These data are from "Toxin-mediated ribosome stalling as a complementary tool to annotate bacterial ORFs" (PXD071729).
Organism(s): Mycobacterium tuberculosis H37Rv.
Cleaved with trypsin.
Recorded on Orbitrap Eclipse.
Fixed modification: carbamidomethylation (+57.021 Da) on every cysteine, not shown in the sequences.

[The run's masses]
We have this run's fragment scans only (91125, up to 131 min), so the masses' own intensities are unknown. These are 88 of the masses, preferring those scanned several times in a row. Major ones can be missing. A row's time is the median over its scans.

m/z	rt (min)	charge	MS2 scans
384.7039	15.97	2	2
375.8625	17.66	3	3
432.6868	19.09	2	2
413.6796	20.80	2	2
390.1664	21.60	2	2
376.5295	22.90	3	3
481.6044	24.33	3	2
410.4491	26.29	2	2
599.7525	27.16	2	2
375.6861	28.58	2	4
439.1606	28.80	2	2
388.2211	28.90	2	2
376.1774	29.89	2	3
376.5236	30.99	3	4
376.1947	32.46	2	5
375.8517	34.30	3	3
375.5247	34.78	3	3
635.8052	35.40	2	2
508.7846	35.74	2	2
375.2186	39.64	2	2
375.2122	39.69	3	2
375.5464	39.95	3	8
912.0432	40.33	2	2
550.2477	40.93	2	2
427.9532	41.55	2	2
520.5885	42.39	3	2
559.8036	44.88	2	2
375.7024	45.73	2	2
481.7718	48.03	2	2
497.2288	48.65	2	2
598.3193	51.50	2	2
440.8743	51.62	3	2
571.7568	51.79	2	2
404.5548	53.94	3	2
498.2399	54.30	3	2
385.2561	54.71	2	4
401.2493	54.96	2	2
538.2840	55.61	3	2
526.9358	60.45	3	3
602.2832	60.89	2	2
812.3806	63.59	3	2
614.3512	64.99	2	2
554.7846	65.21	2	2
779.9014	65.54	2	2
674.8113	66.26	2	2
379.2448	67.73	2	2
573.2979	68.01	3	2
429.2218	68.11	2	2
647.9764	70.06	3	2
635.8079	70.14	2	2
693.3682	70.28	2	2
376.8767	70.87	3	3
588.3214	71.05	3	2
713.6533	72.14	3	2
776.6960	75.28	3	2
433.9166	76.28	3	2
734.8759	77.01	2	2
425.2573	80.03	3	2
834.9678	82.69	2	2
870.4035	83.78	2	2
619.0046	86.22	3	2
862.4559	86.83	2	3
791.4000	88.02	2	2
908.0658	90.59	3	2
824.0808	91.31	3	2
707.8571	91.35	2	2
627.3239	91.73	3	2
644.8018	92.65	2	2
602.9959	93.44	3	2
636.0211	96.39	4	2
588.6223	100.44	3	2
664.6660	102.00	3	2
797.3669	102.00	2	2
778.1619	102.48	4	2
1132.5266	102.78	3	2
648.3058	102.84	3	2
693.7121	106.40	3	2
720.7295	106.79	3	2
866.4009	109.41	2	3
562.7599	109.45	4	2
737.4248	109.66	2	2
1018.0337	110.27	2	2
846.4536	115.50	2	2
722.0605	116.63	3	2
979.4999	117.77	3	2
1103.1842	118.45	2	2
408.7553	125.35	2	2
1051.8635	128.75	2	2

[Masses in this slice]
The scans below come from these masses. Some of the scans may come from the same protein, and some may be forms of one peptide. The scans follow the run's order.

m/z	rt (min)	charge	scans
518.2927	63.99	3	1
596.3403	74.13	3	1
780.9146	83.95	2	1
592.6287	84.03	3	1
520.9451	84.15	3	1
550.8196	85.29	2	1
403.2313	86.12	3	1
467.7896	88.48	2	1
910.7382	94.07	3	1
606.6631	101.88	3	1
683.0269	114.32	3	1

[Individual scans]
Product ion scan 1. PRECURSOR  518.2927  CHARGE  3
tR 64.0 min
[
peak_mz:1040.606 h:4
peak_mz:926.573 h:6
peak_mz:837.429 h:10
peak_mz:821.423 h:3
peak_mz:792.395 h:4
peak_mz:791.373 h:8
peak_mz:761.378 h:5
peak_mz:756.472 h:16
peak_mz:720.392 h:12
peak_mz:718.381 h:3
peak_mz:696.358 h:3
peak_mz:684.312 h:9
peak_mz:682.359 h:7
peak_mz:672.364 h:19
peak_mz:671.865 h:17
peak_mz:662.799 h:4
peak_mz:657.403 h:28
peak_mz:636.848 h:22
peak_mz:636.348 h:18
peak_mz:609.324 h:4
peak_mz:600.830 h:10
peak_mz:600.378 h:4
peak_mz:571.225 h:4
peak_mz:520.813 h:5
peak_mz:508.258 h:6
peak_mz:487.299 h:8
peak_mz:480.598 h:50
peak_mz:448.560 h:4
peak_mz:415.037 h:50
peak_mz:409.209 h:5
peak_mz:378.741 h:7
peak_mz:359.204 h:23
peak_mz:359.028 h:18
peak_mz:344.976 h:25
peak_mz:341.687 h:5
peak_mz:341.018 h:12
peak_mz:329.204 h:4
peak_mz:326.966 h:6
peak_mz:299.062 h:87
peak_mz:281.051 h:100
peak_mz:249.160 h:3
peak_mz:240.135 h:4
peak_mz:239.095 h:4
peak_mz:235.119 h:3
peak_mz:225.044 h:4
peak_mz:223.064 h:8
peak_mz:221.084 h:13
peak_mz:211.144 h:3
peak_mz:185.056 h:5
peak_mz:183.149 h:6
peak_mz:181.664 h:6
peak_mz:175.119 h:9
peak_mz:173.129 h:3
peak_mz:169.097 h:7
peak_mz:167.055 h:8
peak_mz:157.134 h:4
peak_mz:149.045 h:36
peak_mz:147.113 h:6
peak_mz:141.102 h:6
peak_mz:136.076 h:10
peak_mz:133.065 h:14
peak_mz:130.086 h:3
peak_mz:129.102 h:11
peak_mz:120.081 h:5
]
Identified fragments:
* 175.119 = y1
* 183.149 = a2
* 211.144 = b2
* 240.135 = PAA internal
* 329.204 = y6(2+)
* 359.204 = y3
* 378.741 = y7(2+)
* 480.598 = y14(3+)
* 487.299 = y4
* 520.813 = y10(2+)
* 571.225 = PAACNG internal
* 600.378 = y5
* 600.830 = y11(2+)
* 636.348 = y12(2+)
* 636.848 = y12(2+) 13C
* 657.403 = y6
* 671.865 = y13(2+)
* 672.364 = y13(2+) 13C
* 684.312 = b7
* 720.392 = y14(2+)
* 756.472 = y7
* 926.573 = y9
Call: IPAACNGLVGLKPSR
Probability: 99%
Other candidates: none found
Protein: Putative amidase AmiC (amiC, P9WQ95)

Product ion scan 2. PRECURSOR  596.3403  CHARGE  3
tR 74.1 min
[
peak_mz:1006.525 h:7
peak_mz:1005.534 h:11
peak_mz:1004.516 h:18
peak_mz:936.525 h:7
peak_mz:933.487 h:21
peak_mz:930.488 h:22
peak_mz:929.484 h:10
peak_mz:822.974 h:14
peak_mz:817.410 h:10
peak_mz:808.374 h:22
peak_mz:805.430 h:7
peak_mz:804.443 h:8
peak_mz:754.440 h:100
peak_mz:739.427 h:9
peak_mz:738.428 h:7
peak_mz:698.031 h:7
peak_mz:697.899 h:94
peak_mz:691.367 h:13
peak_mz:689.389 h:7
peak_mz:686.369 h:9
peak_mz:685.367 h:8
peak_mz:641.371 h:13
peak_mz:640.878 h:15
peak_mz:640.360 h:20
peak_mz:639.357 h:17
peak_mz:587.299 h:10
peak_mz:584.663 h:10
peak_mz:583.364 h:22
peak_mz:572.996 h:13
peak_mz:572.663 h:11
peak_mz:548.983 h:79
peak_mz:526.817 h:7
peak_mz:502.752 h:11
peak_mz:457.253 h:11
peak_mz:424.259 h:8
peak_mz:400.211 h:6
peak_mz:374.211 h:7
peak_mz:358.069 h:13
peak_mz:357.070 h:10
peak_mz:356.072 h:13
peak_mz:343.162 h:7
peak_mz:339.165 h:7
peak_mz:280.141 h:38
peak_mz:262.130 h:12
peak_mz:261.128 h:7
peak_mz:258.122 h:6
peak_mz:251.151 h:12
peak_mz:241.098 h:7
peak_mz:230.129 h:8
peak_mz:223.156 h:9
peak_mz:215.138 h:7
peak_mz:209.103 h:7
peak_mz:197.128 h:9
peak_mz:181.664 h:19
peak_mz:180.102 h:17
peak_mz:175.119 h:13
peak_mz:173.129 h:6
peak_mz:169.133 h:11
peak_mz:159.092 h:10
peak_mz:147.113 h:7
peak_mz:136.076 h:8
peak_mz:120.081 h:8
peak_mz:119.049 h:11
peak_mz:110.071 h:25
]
Identified fragments:
* 110.071 = immonium H
* 175.119 = y1
* 262.130 = b3-18
* 280.141 = b3
* 343.162 = LND internal
* 526.817 = y9(2+)
* 548.983 = y14(3+)
* 572.663 = y15(3+)
* 572.996 = y15(3+) 13C
* 583.364 = y10(2+)
* 640.878 = y11(2+)
* 689.389 = y12-17(2+)
* 697.899 = y12(2+)
* 754.440 = y13(2+)
* 822.974 = y14(2+)
Call: AAHLNDLVAQVNRPLR
Probability: 90%
Other candidates: none found
Protein: Conserved protein (Rv0530, O06396)

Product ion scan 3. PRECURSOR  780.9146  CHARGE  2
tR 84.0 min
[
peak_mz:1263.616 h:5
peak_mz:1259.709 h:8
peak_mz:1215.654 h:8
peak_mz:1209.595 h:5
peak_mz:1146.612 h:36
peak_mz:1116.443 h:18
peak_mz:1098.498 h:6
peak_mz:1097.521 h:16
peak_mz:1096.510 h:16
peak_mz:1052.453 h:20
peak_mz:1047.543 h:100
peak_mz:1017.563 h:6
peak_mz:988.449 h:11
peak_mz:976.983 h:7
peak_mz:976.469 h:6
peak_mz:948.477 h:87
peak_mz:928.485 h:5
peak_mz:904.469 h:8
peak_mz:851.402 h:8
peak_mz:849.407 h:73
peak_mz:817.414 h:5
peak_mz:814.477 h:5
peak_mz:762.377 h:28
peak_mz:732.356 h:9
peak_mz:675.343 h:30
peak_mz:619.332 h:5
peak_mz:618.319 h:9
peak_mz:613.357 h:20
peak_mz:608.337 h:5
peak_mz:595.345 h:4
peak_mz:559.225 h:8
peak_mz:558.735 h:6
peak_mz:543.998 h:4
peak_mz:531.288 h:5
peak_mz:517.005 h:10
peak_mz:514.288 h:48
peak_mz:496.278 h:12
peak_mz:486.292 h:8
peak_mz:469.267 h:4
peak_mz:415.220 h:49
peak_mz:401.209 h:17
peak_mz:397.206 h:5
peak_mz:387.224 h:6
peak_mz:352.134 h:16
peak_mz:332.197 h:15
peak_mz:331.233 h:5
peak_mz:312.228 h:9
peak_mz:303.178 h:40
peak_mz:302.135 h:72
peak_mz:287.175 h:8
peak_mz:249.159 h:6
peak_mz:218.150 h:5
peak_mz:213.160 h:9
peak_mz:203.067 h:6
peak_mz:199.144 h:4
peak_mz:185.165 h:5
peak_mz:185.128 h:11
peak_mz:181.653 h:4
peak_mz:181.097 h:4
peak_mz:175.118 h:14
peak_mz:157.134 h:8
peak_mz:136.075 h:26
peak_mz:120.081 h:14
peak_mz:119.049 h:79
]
Identified fragments:
* 175.118 = y1
* 185.165 = VL-28 internal
* 199.144 = VV internal
* 203.067 = b2
* 213.160 = VL internal
* 302.135 = b3
* 303.178 = y3
* 312.228 = VLV internal
* 387.224 = a4
* 397.206 = b4-18
* 415.220 = b4
* 486.292 = a5
* 496.278 = b5-18
* 514.288 = b5
* 531.288 = y5
* 595.345 = b6-18
* 613.357 = b6
* 618.319 = y6
* 675.343 = y7
* 762.377 = y8
* 849.407 = y9
* 948.477 = y10
* 1047.543 = y11
* 1146.612 = y12
* 1259.709 = y13
Call: SDVLVVVSSGSIDGAR
Probability: 99%
Other candidates: none found
Protein: Conserved protein (Rv0530, O06396)
Probable second peptide in the scan: MGYIDCNQFTLAK (2+, m/z 780.86): y2 218.150, y3 331.233, b3 352.134, y9 1096.510, y10 1209.595

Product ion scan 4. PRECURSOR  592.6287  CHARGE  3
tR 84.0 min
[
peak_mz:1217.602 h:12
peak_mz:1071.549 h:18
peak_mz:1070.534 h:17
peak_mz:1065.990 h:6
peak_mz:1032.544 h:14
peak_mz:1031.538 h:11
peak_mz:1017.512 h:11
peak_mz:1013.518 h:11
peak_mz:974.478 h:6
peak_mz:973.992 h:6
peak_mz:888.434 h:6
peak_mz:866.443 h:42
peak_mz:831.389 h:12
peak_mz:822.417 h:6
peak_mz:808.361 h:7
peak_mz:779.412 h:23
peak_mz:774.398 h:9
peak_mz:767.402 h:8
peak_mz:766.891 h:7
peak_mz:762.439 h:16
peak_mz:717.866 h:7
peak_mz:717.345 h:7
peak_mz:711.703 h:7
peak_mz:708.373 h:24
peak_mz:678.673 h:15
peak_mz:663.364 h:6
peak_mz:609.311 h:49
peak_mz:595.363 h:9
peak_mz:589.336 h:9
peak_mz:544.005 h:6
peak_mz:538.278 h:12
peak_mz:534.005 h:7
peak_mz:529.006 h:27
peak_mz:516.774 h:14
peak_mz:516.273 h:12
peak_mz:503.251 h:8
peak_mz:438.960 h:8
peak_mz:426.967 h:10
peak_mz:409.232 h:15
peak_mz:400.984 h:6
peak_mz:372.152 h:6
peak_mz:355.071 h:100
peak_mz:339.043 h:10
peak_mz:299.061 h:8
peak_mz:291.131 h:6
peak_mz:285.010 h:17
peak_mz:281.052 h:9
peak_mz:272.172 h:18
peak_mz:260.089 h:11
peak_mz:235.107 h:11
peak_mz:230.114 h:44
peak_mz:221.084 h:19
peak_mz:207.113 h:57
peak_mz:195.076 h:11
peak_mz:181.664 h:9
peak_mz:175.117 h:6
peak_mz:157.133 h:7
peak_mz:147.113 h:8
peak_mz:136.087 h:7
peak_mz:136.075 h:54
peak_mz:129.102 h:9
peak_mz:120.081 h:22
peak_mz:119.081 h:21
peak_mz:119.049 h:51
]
Identified fragments:
* 120.081 = immonium F
* 175.117 = y1
* 230.114 = b2
* 272.172 = y2
* 409.232 = y3
* 538.278 = y4
* 609.311 = y5
* 708.373 = y6
* 717.345 = y13(2+)
* 779.412 = y7
* 866.443 = y8
* 888.434 = precursor(2+)
* 1013.518 = y9
* 1070.534 = y10
* 1217.602 = y11
Call: TQLSEFGFSAVAEHPR
Probability: 99%
Other candidates: none found
Protein: Putative amidase AmiC (amiC, P9WQ95)

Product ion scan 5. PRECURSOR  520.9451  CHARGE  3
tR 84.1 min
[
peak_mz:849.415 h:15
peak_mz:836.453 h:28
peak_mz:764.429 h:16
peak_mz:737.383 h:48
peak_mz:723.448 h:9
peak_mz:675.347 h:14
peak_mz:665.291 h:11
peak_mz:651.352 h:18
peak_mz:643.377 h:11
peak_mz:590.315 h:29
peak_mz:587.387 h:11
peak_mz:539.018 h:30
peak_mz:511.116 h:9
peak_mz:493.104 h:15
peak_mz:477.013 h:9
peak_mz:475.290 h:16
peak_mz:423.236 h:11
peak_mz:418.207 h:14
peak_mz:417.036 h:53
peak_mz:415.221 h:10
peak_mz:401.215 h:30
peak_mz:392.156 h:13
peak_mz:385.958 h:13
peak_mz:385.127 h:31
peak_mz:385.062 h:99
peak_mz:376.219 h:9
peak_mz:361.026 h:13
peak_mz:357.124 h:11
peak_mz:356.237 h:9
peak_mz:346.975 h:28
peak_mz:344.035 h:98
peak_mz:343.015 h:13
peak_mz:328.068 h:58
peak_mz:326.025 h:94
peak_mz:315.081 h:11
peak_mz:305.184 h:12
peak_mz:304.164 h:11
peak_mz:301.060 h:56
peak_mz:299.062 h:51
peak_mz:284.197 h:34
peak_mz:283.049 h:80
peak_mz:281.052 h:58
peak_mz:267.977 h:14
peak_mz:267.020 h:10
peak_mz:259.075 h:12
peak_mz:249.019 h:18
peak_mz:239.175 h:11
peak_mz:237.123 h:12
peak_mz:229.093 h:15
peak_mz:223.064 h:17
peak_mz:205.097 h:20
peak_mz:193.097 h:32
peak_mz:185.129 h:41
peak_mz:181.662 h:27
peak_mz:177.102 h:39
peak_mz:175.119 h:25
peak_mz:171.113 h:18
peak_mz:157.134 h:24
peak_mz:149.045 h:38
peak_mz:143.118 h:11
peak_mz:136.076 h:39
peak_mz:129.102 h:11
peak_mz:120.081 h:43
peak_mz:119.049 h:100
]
The same neutral mass as scan 3, at another charge and at about the same time. The peaks in common include scan 3's b4, y1, y7 and y9.
Identified fragments:
* 175.119 = y1
* 415.221 = b4
* 418.207 = y4
* 675.347 = y7
* 849.415 = y9
Call: SDVLVVVSSGSIDGAR
Probability: 90%
Other candidates: none found
Protein: Conserved protein (Rv0530, O06396)

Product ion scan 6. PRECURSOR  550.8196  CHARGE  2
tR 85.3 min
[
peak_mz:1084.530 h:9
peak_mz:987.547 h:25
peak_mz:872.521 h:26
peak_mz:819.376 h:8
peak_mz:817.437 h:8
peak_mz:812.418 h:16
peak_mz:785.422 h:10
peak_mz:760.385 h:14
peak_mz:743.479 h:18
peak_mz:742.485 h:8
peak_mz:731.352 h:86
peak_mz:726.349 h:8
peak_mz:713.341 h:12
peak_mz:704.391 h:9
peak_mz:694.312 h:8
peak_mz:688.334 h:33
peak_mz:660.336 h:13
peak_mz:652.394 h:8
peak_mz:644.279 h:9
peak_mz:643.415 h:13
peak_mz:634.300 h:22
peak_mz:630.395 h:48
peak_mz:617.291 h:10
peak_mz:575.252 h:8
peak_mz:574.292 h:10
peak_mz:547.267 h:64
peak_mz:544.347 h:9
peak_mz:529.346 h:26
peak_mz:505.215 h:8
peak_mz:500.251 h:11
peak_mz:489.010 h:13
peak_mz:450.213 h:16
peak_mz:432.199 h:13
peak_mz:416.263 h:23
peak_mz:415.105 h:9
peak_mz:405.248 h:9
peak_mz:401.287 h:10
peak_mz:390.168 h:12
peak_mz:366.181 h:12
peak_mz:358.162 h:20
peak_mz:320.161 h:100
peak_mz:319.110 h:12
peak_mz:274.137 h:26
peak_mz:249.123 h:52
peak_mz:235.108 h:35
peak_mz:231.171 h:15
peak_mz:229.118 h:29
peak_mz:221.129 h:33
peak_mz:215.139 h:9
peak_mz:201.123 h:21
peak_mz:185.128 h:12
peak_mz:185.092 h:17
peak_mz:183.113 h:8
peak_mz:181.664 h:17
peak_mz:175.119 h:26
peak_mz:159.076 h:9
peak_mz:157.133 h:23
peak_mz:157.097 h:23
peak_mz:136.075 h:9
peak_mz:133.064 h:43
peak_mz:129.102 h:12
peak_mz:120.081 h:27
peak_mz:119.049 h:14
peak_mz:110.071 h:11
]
Identified fragments:
* 175.119 = y1
* 201.123 = a2
* 229.118 = b2
* 358.162 = b3
* 416.263 = y4
* 529.346 = y5
* 630.395 = y6
* 743.479 = y7
* 872.521 = y8
* 987.547 = y9
Call: LDELTLGLAR
Probability: 99%
Other candidates: none found
Protein: Putative amidase AmiC (amiC, P9WQ95)
Probable second peptide in the scan: APYENLMVPSPSMGR (3+, m/z 550.27): y4 450.213, y5 547.267, y6 634.300, b6 688.334, y7 731.352, b7 819.376

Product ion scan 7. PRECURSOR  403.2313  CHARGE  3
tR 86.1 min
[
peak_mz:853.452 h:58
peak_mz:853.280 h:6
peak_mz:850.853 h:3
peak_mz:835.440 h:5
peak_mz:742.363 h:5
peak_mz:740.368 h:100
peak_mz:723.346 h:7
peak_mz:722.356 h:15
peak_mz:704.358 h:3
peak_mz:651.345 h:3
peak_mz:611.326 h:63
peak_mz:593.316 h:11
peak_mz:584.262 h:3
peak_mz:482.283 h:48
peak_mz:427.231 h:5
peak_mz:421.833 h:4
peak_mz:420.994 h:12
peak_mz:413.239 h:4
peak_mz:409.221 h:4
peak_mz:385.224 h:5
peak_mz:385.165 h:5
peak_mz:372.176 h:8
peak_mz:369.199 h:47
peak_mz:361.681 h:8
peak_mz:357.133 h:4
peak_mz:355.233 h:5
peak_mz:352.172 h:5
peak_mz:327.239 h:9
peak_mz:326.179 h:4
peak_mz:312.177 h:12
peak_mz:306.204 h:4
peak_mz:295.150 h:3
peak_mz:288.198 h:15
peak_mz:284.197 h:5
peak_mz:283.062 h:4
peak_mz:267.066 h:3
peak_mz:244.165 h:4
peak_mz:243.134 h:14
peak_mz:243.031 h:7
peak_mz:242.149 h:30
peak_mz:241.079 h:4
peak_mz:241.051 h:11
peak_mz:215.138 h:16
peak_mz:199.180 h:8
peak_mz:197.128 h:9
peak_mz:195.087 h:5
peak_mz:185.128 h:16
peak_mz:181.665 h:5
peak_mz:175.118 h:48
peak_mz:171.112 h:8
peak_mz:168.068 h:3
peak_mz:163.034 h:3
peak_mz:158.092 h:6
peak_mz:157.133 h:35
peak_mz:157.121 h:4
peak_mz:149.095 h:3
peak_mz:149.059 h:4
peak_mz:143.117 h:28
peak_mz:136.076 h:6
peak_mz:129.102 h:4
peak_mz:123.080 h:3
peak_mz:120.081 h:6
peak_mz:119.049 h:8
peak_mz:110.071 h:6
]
Identified fragments:
* 110.071 = immonium H
* 143.117 = GL-28 internal
* 157.133 = a2
* 158.092 = y1-17
* 171.112 = GL internal
* 175.118 = y1
* 185.128 = b2
* 195.087 = GH internal
* 215.138 = LE-28 internal
* 242.149 = b3
* 243.134 = LE internal
* 284.197 = GLL internal
* 295.150 = y2-17
* 312.177 = y2
* 327.239 = a4
* 352.172 = y3-17
* 355.233 = b4
* 361.681 = y6-18(2+)
* 369.199 = y3
* 372.176 = LEE internal
* 413.239 = GLLE internal
* 427.231 = y7(2+)
* 482.283 = y4
* 593.316 = y5-18
* 611.326 = y5
* 722.356 = y6-18
* 723.346 = y6-17
* 740.368 = y6
* 835.440 = y7-18
* 853.452 = y7
Call: LAGLLEELGHR
Probability: 99%
Other candidates: none found
Protein: Putative amidase AmiC (amiC, P9WQ95)

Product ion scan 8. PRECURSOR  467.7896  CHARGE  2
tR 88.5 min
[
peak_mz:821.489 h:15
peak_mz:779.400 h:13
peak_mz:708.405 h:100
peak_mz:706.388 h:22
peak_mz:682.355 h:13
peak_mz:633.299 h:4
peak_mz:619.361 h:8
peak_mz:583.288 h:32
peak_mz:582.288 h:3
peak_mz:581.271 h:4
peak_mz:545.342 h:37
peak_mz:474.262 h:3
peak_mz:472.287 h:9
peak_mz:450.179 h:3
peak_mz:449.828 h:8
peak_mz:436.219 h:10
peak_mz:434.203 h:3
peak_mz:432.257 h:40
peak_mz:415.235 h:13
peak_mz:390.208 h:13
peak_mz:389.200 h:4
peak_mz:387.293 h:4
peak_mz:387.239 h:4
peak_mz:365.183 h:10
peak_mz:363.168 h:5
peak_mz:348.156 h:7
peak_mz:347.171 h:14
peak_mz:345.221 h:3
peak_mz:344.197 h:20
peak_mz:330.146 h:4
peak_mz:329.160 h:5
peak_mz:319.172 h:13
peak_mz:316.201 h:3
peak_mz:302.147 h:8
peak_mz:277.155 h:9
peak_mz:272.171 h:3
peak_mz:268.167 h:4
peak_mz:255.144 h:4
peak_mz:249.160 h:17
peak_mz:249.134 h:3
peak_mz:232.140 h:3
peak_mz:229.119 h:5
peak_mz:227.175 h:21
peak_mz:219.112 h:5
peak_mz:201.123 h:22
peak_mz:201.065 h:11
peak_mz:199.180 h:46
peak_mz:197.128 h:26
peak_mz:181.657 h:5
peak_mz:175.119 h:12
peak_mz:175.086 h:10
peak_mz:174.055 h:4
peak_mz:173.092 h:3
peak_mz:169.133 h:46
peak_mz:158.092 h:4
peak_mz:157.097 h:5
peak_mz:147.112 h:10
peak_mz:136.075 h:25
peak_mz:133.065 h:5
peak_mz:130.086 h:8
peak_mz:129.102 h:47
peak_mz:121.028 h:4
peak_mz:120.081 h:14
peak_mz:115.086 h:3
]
Identified fragments:
* 136.075 = immonium Y
* 158.092 = y1-17
* 175.119 = y1
* 199.180 = a2
* 201.123 = LS internal
* 227.175 = b2
* 232.140 = y2
* 249.160 = LY-28 internal
* 277.155 = LY internal
* 302.147 = y3-17
* 319.172 = y3
* 415.235 = y4-17
* 432.257 = y4
* 545.342 = y5
* 708.405 = y6
* 821.489 = y7
Call: LLYLLSGR
Probability: 99%
Other candidates: none found
Protein: Conserved protein (Rv0530, O06396)

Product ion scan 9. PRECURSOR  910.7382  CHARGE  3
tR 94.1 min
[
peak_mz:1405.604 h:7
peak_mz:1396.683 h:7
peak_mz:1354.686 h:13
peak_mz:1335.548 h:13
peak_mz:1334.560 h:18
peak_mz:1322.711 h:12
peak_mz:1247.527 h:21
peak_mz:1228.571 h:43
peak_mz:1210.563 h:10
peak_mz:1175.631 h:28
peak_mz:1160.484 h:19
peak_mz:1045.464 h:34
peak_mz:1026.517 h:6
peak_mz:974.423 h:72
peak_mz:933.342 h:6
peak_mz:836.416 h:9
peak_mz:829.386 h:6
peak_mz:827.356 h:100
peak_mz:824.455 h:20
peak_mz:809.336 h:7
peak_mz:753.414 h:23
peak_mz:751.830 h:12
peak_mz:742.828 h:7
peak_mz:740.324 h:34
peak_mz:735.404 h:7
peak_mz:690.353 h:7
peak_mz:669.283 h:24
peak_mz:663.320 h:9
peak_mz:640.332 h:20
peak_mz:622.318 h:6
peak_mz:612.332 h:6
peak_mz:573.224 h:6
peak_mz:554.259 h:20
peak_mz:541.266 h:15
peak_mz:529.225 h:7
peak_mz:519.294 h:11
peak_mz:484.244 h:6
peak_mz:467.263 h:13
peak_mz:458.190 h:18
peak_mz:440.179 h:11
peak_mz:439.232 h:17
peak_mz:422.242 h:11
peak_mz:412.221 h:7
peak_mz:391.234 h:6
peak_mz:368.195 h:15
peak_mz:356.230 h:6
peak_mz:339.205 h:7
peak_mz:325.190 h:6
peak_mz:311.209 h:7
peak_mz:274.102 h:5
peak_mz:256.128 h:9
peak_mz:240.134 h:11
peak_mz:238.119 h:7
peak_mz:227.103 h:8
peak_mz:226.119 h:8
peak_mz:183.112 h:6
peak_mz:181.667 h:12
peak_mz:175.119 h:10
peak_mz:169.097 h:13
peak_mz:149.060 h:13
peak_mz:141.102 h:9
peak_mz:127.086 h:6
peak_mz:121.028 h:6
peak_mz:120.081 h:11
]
Identified fragments:
* 120.081 = immonium F
* 127.086 = a2
* 141.102 = PA-28 internal
* 169.097 = PA internal
* 175.119 = y1
* 238.119 = PAS-18 internal
* 256.128 = PAS internal
* 412.221 = b5
* 439.232 = y3
* 458.190 = PASSD internal
* 484.244 = PSGLE internal
* 529.225 = PASSDA internal
* 541.266 = b6
* 554.259 = y4
* 622.318 = b7-18
* 640.332 = b7
* 669.283 = y5
* 735.404 = b8-18
* 740.324 = y6
* 742.828 = y14-18(2+)
* 751.830 = y14(2+)
* 753.414 = b8
* 809.336 = y15(2+)
* 824.455 = b9
* 827.356 = y7
* 974.423 = y8
* 1026.517 = b11
* 1045.464 = y9
* 1160.484 = y10
* 1210.563 = b13-18
* 1228.571 = b13
* 1247.527 = y11
* 1334.560 = y12
* 1396.683 = b15
* 1405.604 = y13
Call: GPSGLEVLASDSDPASSDAFSADDYTR
Probability: 99%
Other candidates: none found
Protein: Conserved protein (Rv0530, O06396)

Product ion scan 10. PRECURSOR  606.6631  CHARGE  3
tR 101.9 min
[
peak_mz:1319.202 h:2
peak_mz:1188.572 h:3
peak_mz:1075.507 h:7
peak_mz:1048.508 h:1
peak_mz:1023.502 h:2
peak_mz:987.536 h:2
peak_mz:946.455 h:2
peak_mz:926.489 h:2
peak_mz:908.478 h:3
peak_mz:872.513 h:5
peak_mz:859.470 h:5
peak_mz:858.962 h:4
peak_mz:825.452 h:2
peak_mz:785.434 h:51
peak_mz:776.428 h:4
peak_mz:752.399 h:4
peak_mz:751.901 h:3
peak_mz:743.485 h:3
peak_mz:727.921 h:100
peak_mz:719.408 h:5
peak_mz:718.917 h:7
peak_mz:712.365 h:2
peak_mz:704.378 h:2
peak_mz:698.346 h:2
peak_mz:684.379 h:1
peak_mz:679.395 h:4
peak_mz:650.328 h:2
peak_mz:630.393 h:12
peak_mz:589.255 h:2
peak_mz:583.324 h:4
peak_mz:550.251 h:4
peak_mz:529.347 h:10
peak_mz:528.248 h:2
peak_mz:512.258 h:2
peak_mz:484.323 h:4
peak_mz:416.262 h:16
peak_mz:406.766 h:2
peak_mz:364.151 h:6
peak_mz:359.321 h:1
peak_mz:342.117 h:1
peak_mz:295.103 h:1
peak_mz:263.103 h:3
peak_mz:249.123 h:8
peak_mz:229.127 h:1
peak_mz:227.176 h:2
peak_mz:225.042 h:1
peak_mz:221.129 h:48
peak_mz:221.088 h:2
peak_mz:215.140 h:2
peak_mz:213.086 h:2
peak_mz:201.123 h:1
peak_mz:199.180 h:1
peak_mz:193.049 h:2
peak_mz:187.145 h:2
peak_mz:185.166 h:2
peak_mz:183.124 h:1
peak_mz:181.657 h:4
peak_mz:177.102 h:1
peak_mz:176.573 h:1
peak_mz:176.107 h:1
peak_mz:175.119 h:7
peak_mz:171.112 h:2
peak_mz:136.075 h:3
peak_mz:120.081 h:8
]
Compared with scan 6, the neutral mass is about 717.34 Da heavier. Recurring here: scan 6's y1, y4, y5, y6, y7 and y8. Shifted by that mass: scan 6's b2 to 946.455 (b8 here), b3 to 1075.507 (b9 here).
Identified fragments:
* 120.081 = immonium F
* 171.112 = LG internal
* 175.119 = y1
* 187.145 = LT-28 internal
* 213.086 = DP internal
* 215.140 = LT internal
* 221.129 = a2
* 229.127 = y2-17
* 249.123 = b2
* 263.103 = FD internal
* 364.151 = b3
* 416.262 = y4
* 529.347 = y5
* 583.324 = PTRLD internal
* 630.393 = y6
* 679.395 = y12(2+)
* 712.365 = PTRLDE internal
* 718.917 = y13-18(2+)
* 719.408 = y13-17(2+)
* 727.921 = y13(2+)
* 743.485 = y7
* 776.428 = y14-18(2+)
* 785.434 = y14(2+)
* 858.962 = y15(2+)
* 859.470 = y15(2+) 13C
* 872.513 = y8
* 946.455 = b8
* 1075.507 = b9
Call: TFDPTRLDELTLGLAR
Probability: 99%
Other candidates: none found
Protein: Putative amidase AmiC (amiC, P9WQ95)

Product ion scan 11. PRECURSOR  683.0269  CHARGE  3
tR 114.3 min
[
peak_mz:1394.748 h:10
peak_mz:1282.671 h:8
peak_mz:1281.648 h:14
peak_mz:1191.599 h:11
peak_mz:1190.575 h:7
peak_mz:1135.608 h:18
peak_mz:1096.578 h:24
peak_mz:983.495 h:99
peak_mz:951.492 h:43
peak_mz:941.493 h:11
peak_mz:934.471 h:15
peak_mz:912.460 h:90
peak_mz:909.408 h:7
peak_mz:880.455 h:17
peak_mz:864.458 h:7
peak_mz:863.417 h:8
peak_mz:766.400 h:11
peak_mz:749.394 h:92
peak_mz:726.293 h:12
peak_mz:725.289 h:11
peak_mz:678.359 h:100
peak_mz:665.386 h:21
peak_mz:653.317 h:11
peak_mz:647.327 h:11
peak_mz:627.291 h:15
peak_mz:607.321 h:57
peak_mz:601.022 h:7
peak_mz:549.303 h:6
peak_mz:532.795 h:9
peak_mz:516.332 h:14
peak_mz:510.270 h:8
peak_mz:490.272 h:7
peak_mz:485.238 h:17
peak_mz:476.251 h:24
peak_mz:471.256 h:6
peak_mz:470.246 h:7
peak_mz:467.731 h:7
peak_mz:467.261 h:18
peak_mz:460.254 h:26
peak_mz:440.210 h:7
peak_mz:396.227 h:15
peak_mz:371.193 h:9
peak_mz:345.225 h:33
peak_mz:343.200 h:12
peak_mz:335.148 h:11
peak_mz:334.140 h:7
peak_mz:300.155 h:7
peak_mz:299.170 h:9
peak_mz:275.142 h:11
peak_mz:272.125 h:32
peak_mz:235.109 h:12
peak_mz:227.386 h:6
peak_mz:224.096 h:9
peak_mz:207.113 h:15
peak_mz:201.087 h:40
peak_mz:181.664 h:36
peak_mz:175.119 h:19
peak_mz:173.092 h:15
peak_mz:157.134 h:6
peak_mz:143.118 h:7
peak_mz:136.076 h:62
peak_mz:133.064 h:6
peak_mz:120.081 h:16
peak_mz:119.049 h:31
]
Identified fragments:
* 120.081 = immonium F
* 136.076 = immonium Y
* 173.092 = a2
* 175.119 = y1
* 201.087 = b2
* 207.113 = AY-28 internal
* 235.109 = AY internal
* 272.125 = b3
* 299.170 = ALN internal
* 300.155 = EAV internal
* 334.140 = AFD internal
* 343.200 = a4
* 345.225 = y3
* 371.193 = b4
* 396.227 = NPAL internal
* 460.254 = y4
* 467.261 = PALNA internal
* 485.238 = b5
* 607.321 = y5
* 678.359 = y6
* 749.394 = y7
* 863.417 = b9-17
* 880.455 = b9
* 912.460 = y8
* 934.471 = b10-17
* 951.492 = b10
* 983.495 = y9
* 1096.578 = y10
* 1135.608 = b12
* 1281.648 = y12
* 1394.748 = y13
Call: AEAVNPALNALAYAAFDVAR
Probability: 99%
Other candidates: none found
Protein: Putative amidase AmiC (amiC, P9WQ95)

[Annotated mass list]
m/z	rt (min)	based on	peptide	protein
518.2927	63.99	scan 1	IPAACNGLVGLKPSR	amiC
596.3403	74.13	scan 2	AAHLNDLVAQVNRPLR	Conserved protein (O06396)
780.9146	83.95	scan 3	SDVLVVVSSGSIDGAR	Conserved protein (O06396)
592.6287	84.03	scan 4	TQLSEFGFSAVAEHPR	amiC
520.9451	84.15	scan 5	SDVLVVVSSGSIDGAR	Conserved protein (O06396)
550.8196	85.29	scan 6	LDELTLGLAR	amiC
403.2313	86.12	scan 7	LAGLLEELGHR	amiC
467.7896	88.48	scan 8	LLYLLSGR	Conserved protein (O06396)
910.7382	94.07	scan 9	GPSGLEVLASDSDPASSDAFSADDYTR	Conserved protein (O06396)
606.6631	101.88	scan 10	TFDPTRLDELTLGLAR	amiC
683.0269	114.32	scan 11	AEAVNPALNALAYAAFDVAR	amiC

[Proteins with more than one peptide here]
- Scans 1, 4, 6, 7, 10 and 11: 6 peptides of Putative amidase AmiC (amiC, P9WQ95). These scans cover residues 42-61, 125-140, 184-198, 281-291 and 330-345 of its 473 residues.
- Scans 2, 3, 5, 8 and 9: 4 peptides of Conserved protein (Rv0530, O06396). These scans cover residues 116-123, 133-148, 230-256 and 288-303 of its 405 residues.